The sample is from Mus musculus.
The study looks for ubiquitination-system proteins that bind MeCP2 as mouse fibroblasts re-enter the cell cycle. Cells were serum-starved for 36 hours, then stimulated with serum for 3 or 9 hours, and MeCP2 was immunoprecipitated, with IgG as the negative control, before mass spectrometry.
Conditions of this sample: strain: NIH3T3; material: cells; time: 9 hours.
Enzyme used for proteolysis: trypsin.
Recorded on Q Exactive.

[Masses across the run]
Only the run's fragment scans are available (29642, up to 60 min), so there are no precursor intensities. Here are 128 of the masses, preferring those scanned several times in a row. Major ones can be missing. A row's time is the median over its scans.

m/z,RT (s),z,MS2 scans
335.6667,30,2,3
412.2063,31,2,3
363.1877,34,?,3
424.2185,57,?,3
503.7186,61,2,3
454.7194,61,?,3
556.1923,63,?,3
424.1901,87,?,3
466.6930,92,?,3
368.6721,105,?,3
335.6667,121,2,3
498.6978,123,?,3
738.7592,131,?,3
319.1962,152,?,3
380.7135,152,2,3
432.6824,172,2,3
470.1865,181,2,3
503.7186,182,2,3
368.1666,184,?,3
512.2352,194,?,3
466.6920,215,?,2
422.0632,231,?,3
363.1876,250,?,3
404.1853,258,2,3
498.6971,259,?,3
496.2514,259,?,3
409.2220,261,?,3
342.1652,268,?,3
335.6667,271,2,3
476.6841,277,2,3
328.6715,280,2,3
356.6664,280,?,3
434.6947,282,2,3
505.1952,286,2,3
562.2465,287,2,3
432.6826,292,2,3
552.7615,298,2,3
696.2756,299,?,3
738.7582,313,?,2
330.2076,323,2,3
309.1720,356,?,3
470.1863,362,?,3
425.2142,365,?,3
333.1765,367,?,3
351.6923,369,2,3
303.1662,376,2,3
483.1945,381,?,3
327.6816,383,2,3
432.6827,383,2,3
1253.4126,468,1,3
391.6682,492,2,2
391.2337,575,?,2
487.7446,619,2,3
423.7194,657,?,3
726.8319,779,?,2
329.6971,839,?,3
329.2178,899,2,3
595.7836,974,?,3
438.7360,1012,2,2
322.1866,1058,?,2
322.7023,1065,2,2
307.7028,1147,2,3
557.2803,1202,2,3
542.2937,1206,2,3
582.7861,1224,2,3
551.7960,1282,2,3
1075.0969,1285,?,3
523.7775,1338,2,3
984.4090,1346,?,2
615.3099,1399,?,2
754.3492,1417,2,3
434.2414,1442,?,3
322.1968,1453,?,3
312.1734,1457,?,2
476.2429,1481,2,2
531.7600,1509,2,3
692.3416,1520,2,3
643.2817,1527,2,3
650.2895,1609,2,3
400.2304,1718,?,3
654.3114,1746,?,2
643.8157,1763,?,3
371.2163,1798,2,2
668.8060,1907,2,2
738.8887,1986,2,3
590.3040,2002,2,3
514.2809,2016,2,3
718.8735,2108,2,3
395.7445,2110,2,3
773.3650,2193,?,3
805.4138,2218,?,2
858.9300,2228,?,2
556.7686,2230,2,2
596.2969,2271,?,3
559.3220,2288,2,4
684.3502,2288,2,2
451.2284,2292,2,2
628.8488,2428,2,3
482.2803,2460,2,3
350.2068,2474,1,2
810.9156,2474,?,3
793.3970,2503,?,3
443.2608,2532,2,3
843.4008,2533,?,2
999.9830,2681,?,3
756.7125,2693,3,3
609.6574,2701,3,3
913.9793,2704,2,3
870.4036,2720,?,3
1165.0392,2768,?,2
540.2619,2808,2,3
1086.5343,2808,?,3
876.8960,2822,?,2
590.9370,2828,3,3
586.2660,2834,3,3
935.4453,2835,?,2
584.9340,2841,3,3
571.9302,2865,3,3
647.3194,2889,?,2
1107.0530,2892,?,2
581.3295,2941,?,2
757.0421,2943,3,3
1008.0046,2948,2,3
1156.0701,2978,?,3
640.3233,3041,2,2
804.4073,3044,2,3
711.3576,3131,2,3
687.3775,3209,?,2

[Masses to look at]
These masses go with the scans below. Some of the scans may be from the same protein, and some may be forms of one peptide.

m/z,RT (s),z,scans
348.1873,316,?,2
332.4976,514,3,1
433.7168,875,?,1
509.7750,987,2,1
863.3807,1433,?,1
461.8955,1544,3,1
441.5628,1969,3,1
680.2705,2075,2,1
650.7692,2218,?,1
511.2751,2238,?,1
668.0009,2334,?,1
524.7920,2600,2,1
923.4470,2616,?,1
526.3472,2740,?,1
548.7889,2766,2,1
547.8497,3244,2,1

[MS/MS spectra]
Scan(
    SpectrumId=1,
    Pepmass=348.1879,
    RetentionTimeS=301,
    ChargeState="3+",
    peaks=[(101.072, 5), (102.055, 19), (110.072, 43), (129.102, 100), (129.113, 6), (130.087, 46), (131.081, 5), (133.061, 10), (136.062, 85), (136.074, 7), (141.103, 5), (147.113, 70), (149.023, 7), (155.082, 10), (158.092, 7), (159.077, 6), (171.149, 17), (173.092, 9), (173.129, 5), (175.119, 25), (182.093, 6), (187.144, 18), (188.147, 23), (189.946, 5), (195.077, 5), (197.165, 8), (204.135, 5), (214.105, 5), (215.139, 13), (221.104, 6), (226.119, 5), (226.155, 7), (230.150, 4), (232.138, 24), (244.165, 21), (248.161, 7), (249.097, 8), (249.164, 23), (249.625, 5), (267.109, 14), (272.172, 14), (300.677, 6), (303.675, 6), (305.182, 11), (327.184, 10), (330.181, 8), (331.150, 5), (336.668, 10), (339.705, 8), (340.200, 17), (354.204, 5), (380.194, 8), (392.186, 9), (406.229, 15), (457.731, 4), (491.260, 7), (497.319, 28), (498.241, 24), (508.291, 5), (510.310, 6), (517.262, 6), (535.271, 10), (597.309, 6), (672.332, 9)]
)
Matches:
1. KIEHETGTK, confident
Peak identities: 102.055 is immonium E | 110.072 is immonium H | 129.102 is y1-18 | 130.087 is y1-17 | 147.113 is y1 | 230.150 is y2-18 | 248.161 is y2 | 305.182 is y3 | 336.668 is y6(2+) | 354.204 is b3-17 | 380.194 is internal IEH | 392.186 is y7-18(2+) | 406.229 is y4 | 457.731 is y8(2+) | 491.260 is b4-17 | 508.291 is b4 | 517.262 is y5-18 | 535.271 is y5 | 672.332 is y6

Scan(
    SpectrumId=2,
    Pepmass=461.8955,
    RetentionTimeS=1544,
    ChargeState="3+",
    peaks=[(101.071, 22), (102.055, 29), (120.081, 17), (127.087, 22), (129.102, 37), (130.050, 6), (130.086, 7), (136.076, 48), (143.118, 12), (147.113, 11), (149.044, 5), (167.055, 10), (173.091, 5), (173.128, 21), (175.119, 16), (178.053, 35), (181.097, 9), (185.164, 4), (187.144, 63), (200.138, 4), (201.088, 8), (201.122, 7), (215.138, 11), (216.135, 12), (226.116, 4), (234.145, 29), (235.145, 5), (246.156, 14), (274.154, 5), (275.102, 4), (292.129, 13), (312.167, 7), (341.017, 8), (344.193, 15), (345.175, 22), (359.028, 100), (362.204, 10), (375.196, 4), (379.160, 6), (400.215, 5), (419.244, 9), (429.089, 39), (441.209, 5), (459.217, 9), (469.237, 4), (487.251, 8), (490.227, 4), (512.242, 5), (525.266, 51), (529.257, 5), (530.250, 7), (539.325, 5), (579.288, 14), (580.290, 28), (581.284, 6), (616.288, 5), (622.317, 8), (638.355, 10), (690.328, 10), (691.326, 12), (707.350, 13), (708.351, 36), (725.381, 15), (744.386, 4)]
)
Matches:
1. (carb)-SKAEAESLYQSK, probable
Peak identities: 101.071 is immonium Q | 102.055 is immonium E | 129.102 is y1-18 | 130.086 is y1-17 | 136.076 is immonium Y | 147.113 is y1 | 173.091 is y3-17(2+) | 216.135 is y2-18 | 234.145 is y2 | 235.145 is y2 M+1 | 312.167 is b3-18 | 344.193 is y3-18 | 345.175 is y3-17 | 362.204 is y3 | 379.160 is internal YQS | 441.209 is b4-18 | 459.217 is b4 | 512.242 is b5-18 | 525.266 is y4 | 638.355 is y5 | 708.351 is y6-17 | 725.381 is y6

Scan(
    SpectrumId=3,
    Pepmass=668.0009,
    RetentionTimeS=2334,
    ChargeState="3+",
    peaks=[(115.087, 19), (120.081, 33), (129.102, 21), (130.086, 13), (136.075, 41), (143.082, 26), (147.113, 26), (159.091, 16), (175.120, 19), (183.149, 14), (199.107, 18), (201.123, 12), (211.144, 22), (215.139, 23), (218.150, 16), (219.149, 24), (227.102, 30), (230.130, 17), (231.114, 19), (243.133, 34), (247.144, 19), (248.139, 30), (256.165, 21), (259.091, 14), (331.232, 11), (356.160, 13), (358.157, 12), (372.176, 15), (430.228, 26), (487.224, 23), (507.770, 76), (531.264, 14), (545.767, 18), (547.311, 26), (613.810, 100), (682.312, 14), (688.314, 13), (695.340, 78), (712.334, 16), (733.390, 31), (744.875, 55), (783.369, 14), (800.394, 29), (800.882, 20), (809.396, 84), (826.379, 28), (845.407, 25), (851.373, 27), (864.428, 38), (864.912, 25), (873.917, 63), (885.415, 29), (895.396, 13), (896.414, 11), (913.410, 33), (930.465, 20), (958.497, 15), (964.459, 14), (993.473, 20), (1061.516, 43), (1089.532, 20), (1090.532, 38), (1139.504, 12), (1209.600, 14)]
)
Matches:
1. AALEEVYPDLTPEENRR, confident
Peak identities: 115.087 is a2 | 136.075 is immonium Y | 143.082 is b2 | 175.120 is y1 | 199.107 is internal TP | 215.139 is internal LT | 227.102 is internal PE | 243.133 is internal LE | 256.165 is b3 | 259.091 is internal EE | 372.176 is internal LEE | 507.770 is y8(2+) | 613.810 is y10(2+) | 695.340 is y11(2+) | 744.875 is y12(2+) | 783.369 is y6-17 | 800.394 is y6 | 800.882 is y13-17(2+) | 809.396 is y13(2+) | 864.912 is y14-18(2+) | 873.917 is y14(2+) | 930.465 is y15(2+)
Probably co-isolated: DNTRPGANSPEMWSEAIK, 3+, precursor 668.31. Ions: 147.113 is y1 | 331.232 is y3 | 487.224 is b4 | 547.311 is y5 | 712.334 is b7 | 733.390 is y6 | 826.379 is b8 | 864.428 is y7 | 913.410 is b9 | 993.473 is y8 | 1139.504 is b11

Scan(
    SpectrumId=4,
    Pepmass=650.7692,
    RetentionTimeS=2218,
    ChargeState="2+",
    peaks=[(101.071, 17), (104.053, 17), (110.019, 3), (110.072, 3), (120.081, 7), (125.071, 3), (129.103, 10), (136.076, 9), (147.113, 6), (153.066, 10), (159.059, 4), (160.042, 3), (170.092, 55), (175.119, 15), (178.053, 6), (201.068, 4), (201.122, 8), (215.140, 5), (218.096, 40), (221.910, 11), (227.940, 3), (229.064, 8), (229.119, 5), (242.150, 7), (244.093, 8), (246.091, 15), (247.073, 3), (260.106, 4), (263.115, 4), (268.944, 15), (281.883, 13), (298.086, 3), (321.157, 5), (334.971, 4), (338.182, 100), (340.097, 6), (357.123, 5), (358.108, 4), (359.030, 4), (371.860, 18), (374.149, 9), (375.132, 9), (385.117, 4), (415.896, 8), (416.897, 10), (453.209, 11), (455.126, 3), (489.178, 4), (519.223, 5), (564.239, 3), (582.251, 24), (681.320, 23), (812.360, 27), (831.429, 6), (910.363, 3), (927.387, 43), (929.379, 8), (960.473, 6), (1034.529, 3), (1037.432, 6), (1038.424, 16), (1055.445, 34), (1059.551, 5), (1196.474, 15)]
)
Matches:
1. NMQDMVEDYR, confident
Peak identities: 101.071 is immonium Q | 104.053 is immonium M | 136.076 is immonium Y | 175.119 is y1 | 201.122 is internal VE-28 | 218.096 is a2 | 229.064 is b2-17 | 229.119 is internal VE | 244.093 is internal QD | 246.091 is b2 | 247.073 is internal DM | 260.106 is internal MQ | 321.157 is y2-17 | 338.182 is y2 | 357.123 is b3-17 | 374.149 is b3 | 375.132 is internal MQD | 453.209 is y3 | 489.178 is b4 | 519.223 is y8-18(2+) | 564.239 is y4-18 | 582.251 is y4 | 681.320 is y5 | 812.360 is y6 | 910.363 is y7-17 | 927.387 is y7 | 1037.432 is y8-18 | 1038.424 is y8-17 | 1055.445 is y8

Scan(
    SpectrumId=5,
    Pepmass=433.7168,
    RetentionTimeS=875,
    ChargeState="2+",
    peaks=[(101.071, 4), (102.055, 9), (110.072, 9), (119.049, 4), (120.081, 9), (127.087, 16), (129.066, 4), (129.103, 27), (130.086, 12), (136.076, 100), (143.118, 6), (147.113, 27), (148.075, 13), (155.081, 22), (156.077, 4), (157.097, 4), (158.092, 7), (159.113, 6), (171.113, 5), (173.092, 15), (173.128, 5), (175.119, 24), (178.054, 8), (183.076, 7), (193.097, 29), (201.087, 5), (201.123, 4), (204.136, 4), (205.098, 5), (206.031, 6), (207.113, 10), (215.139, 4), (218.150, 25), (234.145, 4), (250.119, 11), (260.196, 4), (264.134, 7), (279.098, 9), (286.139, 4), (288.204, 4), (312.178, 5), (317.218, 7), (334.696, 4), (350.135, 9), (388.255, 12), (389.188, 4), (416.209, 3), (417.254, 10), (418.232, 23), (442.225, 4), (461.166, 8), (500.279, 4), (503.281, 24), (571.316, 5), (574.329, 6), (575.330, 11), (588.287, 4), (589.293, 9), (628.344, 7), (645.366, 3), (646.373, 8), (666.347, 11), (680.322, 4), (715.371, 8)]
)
Matches:
1. EAYDAVAK, confident
Peak identities: 102.055 is a1 | 129.103 is y1-18 | 130.086 is y1-17 | 136.076 is immonium Y | 147.113 is y1 | 173.092 is a2 | 183.076 is b2-18 | 201.087 is b2 | 201.123 is y2-17 | 218.150 is y2 | 286.139 is internal DAV | 317.218 is y3 | 350.135 is internal AYD | 388.255 is y4 | 461.166 is b4-18 | 503.281 is y5 | 666.347 is y6

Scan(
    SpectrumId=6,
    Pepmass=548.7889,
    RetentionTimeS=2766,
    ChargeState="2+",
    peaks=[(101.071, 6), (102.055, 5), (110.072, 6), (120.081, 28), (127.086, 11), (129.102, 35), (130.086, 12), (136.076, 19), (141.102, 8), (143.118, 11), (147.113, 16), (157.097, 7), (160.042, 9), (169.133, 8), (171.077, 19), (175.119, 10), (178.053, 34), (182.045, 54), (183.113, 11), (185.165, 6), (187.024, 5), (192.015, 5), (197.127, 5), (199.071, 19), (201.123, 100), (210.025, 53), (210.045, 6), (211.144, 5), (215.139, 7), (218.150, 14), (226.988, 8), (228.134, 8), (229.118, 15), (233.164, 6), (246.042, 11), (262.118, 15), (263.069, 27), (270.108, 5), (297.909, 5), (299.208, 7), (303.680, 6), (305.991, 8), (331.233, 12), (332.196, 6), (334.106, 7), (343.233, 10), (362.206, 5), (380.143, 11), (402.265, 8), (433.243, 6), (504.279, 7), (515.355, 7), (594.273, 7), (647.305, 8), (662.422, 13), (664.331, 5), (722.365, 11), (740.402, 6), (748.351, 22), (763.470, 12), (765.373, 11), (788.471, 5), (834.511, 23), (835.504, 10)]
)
Matches:
1. DM(ox)ATFLALAK, confident
Peak identities: 120.081 is immonium F | 129.102 is y1-18 | 130.086 is y1-17 | 147.113 is y1 | 199.071 is b2-64 | 201.123 is y2-17 | 218.150 is y2 | 263.069 is b2 | 270.108 is b3-64 | 331.233 is y3 | 332.196 is internal FLA | 334.106 is b3 | 362.206 is internal TFL | 433.243 is internal ATFL | 515.355 is y5 | 662.422 is y6 | 763.470 is y7 | 834.511 is y8

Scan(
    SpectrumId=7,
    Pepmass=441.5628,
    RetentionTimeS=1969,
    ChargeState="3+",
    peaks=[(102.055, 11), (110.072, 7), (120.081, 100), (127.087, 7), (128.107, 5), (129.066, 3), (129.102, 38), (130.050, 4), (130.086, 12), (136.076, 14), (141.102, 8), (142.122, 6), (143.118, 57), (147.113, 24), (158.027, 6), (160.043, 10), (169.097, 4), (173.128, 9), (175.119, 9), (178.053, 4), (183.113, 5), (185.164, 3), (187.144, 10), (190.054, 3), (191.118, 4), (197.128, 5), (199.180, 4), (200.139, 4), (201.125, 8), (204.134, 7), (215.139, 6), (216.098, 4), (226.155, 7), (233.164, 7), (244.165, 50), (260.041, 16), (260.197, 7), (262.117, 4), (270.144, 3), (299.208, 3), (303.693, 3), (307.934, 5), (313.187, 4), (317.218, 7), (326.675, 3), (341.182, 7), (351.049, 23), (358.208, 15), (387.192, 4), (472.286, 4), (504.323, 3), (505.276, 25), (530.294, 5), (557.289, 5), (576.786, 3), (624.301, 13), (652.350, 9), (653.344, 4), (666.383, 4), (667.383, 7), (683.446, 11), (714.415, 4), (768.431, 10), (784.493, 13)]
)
Matches:
1. (cam)-LKEENFFNPK, probable
Peak identities: 102.055 is immonium E | 120.081 is immonium F | 129.102 is y1-18 | 130.086 is y1-17 | 141.102 is b2-18(2+) | 143.118 is a1 | 147.113 is y1 | 226.155 is y2-18 | 244.165 is y2 | 262.117 is internal NF | 270.144 is b4-18(2+) | 299.208 is b2 | 326.675 is y5(2+) | 341.182 is y3-17 | 358.208 is y3 | 505.276 is y4 | 557.289 is b4 | 576.786 is y9(2+) | 652.350 is y5

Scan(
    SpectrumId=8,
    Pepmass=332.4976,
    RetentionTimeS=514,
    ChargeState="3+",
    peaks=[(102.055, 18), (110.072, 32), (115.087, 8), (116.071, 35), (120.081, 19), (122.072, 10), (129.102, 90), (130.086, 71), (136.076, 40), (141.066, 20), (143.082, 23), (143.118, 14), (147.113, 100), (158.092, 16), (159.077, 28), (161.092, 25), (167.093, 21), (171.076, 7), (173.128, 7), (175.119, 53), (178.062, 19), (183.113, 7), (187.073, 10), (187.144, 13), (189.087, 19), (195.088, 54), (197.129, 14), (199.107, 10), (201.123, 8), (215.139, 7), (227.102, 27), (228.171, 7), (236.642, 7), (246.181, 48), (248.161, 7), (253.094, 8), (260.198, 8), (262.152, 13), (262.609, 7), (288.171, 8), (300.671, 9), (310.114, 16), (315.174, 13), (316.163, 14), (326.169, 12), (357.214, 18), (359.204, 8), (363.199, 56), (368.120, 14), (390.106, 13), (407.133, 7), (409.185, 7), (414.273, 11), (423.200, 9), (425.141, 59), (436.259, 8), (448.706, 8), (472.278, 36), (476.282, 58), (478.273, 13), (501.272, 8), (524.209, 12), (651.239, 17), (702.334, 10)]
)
Matches:
1. AAHEDPVEK, possible
2. AAHEDPEVK, unlikely
Peak identities (best match): 102.055 is immonium E | 110.072 is immonium H | 115.087 is a2 | 129.102 is y1-18 | 130.086 is y1-17 | 143.082 is b2 | 147.113 is y1 | 236.642 is y4(2+) | 262.609 is b5(2+) | 326.169 is internal PVE | 357.214 is y3-18 | 409.185 is b4 | 472.278 is y4 | 524.209 is b5

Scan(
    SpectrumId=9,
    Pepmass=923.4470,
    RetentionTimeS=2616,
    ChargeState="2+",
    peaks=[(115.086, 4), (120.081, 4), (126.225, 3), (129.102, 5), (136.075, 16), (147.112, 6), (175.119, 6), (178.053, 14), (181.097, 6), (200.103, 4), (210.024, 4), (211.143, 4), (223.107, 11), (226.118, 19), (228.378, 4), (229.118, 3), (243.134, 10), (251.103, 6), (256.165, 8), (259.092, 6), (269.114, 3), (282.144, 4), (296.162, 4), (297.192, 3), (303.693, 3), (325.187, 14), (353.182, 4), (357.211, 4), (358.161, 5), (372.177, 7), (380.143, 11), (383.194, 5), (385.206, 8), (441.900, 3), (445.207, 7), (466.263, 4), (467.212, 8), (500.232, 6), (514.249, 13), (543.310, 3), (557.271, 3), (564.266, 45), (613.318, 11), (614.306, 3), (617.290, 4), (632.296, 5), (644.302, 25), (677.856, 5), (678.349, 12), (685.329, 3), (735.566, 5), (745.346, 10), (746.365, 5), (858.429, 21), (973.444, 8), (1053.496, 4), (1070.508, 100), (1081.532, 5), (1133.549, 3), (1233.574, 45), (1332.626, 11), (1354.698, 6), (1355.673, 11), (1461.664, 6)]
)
Relative to scan 3, this peptide measures about 156.10 Da lighter. The peaks in common include scan 3's b3 and y1. Shifted by that mass, divided by the ion's charge: that scan's y6 to 644.302 (y5 here), y11(2+) to 617.290 (y10(2+) here).
Matches:
1. AALEEVYPDLTPEENR, confident
Peak identities: 115.086 is a2 | 136.075 is immonium Y | 175.119 is y1 | 229.118 is internal EV | 243.134 is internal LE | 256.165 is b3 | 259.092 is internal EE | 357.211 is a4 | 358.161 is internal EEV | 372.177 is internal LEE | 385.206 is b4 | 514.249 is b5 | 613.318 is b6 | 617.290 is y10(2+) | 644.302 is y5 | 745.346 is y6 | 858.429 is y7 | 1070.508 is y9 | 1233.574 is y10 | 1332.626 is y11

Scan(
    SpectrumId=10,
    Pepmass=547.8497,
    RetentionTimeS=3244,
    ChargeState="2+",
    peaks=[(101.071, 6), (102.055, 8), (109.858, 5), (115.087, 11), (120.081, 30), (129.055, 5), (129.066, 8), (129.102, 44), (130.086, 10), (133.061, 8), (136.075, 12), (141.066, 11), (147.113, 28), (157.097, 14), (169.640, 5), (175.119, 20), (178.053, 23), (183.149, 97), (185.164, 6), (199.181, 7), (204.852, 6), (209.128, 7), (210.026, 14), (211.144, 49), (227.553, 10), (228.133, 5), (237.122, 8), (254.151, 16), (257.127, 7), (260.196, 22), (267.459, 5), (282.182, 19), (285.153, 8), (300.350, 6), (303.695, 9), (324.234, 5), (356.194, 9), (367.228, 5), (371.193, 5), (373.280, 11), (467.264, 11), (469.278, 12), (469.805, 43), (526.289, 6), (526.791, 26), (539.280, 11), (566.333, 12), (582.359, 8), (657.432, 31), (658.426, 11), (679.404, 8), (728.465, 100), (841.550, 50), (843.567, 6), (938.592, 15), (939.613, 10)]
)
Matches:
1. (carb)-LPLAGQVLLK, probable
Peak identities: 101.071 is immonium Q | 129.066 is internal AG | 129.102 is a1 | 130.086 is y1-17 | 147.113 is y1 | 157.097 is b1 | 183.149 is internal PL-28 | 211.144 is internal PL | 228.133 is internal QV | 254.151 is b2 | 260.196 is y2 | 282.182 is internal PLA | 285.153 is internal GQV | 356.194 is internal AGQV | 373.280 is y3 | 467.264 is internal PLAGQ | 469.805 is y9(2+) | 566.333 is internal PLAGQV | 657.432 is y6 | 728.465 is y7 | 841.550 is y8

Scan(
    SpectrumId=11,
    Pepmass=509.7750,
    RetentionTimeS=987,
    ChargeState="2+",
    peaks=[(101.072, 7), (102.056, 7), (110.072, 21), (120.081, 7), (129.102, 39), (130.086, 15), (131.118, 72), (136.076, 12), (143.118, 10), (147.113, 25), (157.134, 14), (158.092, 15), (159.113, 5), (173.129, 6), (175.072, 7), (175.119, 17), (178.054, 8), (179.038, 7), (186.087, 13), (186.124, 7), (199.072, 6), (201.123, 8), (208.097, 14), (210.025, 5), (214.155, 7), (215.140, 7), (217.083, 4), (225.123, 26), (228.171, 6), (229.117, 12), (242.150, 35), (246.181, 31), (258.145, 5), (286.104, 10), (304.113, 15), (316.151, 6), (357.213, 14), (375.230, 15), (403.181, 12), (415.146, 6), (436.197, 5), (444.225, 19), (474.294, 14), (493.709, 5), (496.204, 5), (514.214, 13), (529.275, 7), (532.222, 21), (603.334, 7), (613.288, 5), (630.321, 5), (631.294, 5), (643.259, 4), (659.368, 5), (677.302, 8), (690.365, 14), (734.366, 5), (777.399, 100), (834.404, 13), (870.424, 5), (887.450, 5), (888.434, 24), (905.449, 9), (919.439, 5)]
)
Matches:
1. LQSSEVEVK, confident
Peak identities: 101.072 is immonium Q | 102.056 is immonium E | 129.102 is y1-18 | 130.086 is y1-17 | 147.113 is y1 | 175.072 is internal SS | 199.072 is internal SE-18 | 201.123 is internal EV-28 | 214.155 is a2 | 217.083 is internal SE | 225.123 is b2-17 | 228.171 is y2-18 | 229.117 is internal EV | 242.150 is b2 | 246.181 is y2 | 286.104 is internal SSE-18 | 304.113 is internal SSE | 316.151 is internal SEV | 357.213 is y3-18 | 403.181 is internal SSEV | 444.225 is y8-18(2+) | 474.294 is y4 | 603.334 is y5 | 690.365 is y6 | 777.399 is y7 | 887.450 is y8-18 | 888.434 is y8-17 | 905.449 is y8

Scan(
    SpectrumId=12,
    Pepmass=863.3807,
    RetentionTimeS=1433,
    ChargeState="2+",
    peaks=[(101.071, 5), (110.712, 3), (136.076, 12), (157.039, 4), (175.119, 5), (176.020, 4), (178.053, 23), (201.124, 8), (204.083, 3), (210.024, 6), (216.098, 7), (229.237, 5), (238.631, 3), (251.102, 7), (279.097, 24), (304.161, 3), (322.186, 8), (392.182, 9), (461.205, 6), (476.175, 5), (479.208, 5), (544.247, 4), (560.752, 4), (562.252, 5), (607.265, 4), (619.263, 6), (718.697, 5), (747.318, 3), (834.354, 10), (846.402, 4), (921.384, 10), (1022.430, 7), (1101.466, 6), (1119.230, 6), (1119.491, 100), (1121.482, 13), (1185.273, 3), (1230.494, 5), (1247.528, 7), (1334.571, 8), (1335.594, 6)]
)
Matches:
1. YDLSQPTSSQGEEER, confident
Peak identities: 101.071 is immonium Q | 136.076 is immonium Y | 175.119 is y1 | 201.124 is internal LS | 216.098 is internal SQ | 251.102 is a2 | 279.097 is b2 | 304.161 is y2 | 392.182 is b3 | 461.205 is y8(2+) | 479.208 is b4 | 544.247 is y4-18 | 562.252 is y4 | 607.265 is b5 | 619.263 is y5 | 747.318 is y6 | 834.354 is y7 | 921.384 is y8 | 1022.430 is y9 | 1101.466 is y10-18 | 1119.491 is y10 | 1230.494 is y11-17 | 1247.528 is y11 | 1334.571 is y12

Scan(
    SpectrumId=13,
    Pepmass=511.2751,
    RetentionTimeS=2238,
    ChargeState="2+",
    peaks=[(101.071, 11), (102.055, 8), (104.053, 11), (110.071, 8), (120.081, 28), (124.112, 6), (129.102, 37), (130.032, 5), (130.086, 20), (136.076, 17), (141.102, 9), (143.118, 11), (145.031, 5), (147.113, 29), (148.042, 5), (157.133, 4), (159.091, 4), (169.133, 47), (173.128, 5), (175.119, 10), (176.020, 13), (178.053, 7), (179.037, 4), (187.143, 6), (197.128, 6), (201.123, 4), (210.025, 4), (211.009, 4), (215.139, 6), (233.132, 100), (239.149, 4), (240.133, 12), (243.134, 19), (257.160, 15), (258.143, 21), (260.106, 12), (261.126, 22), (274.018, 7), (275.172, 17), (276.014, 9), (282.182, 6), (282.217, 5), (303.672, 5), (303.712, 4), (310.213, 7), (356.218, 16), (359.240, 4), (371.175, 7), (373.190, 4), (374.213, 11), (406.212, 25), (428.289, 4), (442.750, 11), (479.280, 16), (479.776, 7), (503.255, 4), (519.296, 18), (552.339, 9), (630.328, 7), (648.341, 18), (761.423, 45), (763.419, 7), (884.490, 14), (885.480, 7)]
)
Matches:
1. M(ox)ILEIMQK, confident
Peak identities: 101.071 is immonium Q | 102.055 is immonium E | 104.053 is immonium M | 129.102 is y1-18 | 130.086 is y1-17 | 147.113 is y1 | 197.128 is b2-64 | 215.139 is internal LE-28 | 233.132 is a2 | 243.134 is internal LE | 257.160 is y2-18 | 258.143 is y2-17 | 260.106 is internal MQ | 261.126 is b2 | 275.172 is y2 | 310.213 is b3-64 | 356.218 is internal ILE | 373.190 is internal IMQ | 374.213 is b3 | 406.212 is y3 | 503.255 is b4 | 519.296 is y4 | 552.339 is b5-64 | 630.328 is y5-18 | 648.341 is y5 | 761.423 is y6

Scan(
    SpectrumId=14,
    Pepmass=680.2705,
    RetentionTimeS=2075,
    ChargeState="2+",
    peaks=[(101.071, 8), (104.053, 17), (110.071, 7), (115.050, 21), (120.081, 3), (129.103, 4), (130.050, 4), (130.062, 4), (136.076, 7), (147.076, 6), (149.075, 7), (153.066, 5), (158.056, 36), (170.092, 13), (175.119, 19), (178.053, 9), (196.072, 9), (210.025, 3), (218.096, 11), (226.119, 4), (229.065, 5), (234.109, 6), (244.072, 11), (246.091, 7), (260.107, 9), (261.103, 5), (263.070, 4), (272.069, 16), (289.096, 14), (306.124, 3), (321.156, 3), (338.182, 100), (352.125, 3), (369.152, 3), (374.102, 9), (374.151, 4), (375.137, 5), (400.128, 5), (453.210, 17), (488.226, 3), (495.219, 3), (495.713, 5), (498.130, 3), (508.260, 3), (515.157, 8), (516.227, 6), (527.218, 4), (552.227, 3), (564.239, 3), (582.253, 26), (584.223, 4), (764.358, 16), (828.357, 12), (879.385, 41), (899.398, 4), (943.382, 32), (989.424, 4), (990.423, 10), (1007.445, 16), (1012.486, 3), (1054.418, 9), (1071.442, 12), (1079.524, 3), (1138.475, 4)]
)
Compared with scan 4, the neutral mass is about 59.00 Da heavier. The peaks in common include scan 4's y1, y2, y3 and y4.
Matches:
1. (carb)-NMQDM(ox)VEDYR, likely
Peak identities: 101.071 is immonium Q | 104.053 is immonium M | 130.062 is a1 | 136.076 is immonium Y | 158.056 is b1 | 175.119 is y1 | 260.107 is internal MQ | 261.103 is a2 | 263.070 is internal DM(ox) | 272.069 is b2-17 | 289.096 is b2 | 321.156 is y2-17 | 338.182 is y2 | 400.128 is b3-17 | 453.210 is y3 | 515.157 is b4-17 | 527.218 is y8-18(2+) | 564.239 is y4-18 | 582.253 is y4 | 764.358 is y6-64 | 828.357 is y6 | 879.385 is y7-64 | 943.382 is y7 | 1007.445 is y8-64 | 1054.418 is y8-17 | 1071.442 is y8

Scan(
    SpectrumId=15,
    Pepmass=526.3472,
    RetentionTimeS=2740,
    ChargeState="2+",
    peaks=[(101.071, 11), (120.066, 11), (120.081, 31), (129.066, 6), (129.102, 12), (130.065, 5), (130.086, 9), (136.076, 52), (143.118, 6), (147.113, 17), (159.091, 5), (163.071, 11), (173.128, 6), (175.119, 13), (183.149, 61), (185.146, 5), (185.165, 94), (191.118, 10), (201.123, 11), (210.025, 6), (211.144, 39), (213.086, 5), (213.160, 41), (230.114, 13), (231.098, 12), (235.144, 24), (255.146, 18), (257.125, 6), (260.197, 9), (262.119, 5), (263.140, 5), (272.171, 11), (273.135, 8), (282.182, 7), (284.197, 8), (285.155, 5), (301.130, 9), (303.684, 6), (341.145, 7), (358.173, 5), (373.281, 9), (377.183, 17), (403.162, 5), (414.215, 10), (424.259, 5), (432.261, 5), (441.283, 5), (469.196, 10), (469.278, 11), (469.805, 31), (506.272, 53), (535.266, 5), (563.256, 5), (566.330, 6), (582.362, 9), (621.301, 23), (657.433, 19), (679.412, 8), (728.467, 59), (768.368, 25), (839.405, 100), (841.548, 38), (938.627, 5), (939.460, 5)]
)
Compared with scan 10, this peptide measures about 43.00 Da lighter. Recurring here: scan 10's y1, y2, y3, y6, y7, y8 and y9(2+). Shifted by that mass: scan 10's b2 to 211.144.
Matches:
1. LPLAGQVLLK, confident
Peak identities: 101.071 is immonium Q | 129.102 is y1-18 | 130.086 is y1-17 | 147.113 is y1 | 183.149 is a2 | 211.144 is b2 | 257.125 is internal AGQ | 260.197 is y2 | 282.182 is internal PLA | 285.155 is internal GQV | 373.281 is y3 | 469.805 is y9(2+) | 566.330 is internal PLAGQV | 657.433 is y6 | 679.412 is b7 | 728.467 is y7 | 841.548 is y8

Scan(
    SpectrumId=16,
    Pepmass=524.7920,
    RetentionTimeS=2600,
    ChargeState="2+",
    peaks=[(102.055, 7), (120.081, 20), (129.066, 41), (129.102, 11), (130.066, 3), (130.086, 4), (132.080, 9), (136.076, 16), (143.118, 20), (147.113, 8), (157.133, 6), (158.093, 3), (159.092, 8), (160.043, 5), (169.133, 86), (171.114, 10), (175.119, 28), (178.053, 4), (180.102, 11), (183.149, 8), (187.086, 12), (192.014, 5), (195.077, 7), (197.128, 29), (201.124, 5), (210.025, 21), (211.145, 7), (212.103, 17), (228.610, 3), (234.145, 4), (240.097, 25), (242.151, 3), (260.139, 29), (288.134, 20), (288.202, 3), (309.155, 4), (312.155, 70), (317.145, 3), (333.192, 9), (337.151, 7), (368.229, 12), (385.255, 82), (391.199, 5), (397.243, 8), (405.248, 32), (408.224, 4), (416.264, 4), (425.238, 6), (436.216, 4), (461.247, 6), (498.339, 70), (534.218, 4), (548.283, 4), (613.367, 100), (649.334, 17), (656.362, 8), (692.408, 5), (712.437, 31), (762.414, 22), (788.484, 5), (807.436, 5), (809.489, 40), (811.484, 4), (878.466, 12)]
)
Matches:
1. (pyro)-QQPVDIPLR, confident
Peak identities: 158.093 is y1-17 | 169.133 is internal PV-28 | 175.119 is y1 | 183.149 is internal IP-28 | 197.128 is internal PV | 211.145 is internal IP | 212.103 is a2 | 240.097 is b2 | 288.202 is y2 | 309.155 is a3 | 312.155 is internal PVD | 337.151 is b3 | 368.229 is y3-17 | 385.255 is y3 | 405.248 is y7(2+) | 408.224 is a4 | 425.238 is internal PVDI | 436.216 is b4 | 498.339 is y4 | 534.218 is b5-17 | 613.367 is y5 | 712.437 is y6 | 809.489 is y7

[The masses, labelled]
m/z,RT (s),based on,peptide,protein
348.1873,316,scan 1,KIEHETGTK,Igf2bp2
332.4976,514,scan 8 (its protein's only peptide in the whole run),AAHEDPVEK (uncertain),"Sbsn, if the peptide is right (rests on one peptide)"
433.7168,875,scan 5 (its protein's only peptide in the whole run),EAYDAVAK,Zc3h7a (rests on one peptide)
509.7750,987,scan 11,LQSSEVEVK,Rrbp1
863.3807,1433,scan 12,YDLSQPTSSQGEEER,Ccdc80
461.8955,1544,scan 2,(carb)-SKAEAESLYQSK,"KRT1 of Homo sapiens (or a close relative), a contaminant"
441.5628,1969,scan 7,(cam)-LKEENFFNPK,Igf2bp2
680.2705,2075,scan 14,(carb)-NMQDM(ox)VEDYR (uncertain),"KRT1 of Homo sapiens (or a close relative), a contaminant, if the peptide is right"
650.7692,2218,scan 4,NMQDMVEDYR,"KRT1 of Homo sapiens (or a close relative), a contaminant"
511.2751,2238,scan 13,M(ox)ILEIMQK,Igf2bp2
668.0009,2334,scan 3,AALEEVYPDLTPEENRR,Xrn2
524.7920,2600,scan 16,(pyro)-QQPVDIPLR,Igf2bp1
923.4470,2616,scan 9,AALEEVYPDLTPEENR,Xrn2
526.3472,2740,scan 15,LPLAGQVLLK,Igf2bp2
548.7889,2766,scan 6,DM(ox)ATFLALAK,Pdia2
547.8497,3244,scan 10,(carb)-LPLAGQVLLK,Igf2bp2

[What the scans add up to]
- Scans 1, 7, 10, 13 and 15: 4 peptides of Insulin-like growth factor 2 mRNA-binding protein 2 (Igf2bp2, Q5SF07). These scans cover residues 28-37, 250-257, 292-300 and 489-498 of its 592 residues.
- Scans 2 and 4: 2 peptides of Keratin, type II cytoskeletal 1 (KRT1, P04264, Homo sapiens), a common contaminant. These scans cover residues 258-267 and 365-376 of its 644 residues. Scan 14 may belong here too.
- Scans 3 and 9: 2 peptides of 5'-3' exoribonuclease 2 (Xrn2, Q9DBR1). These scans cover residues 660-676 of its 951 residues.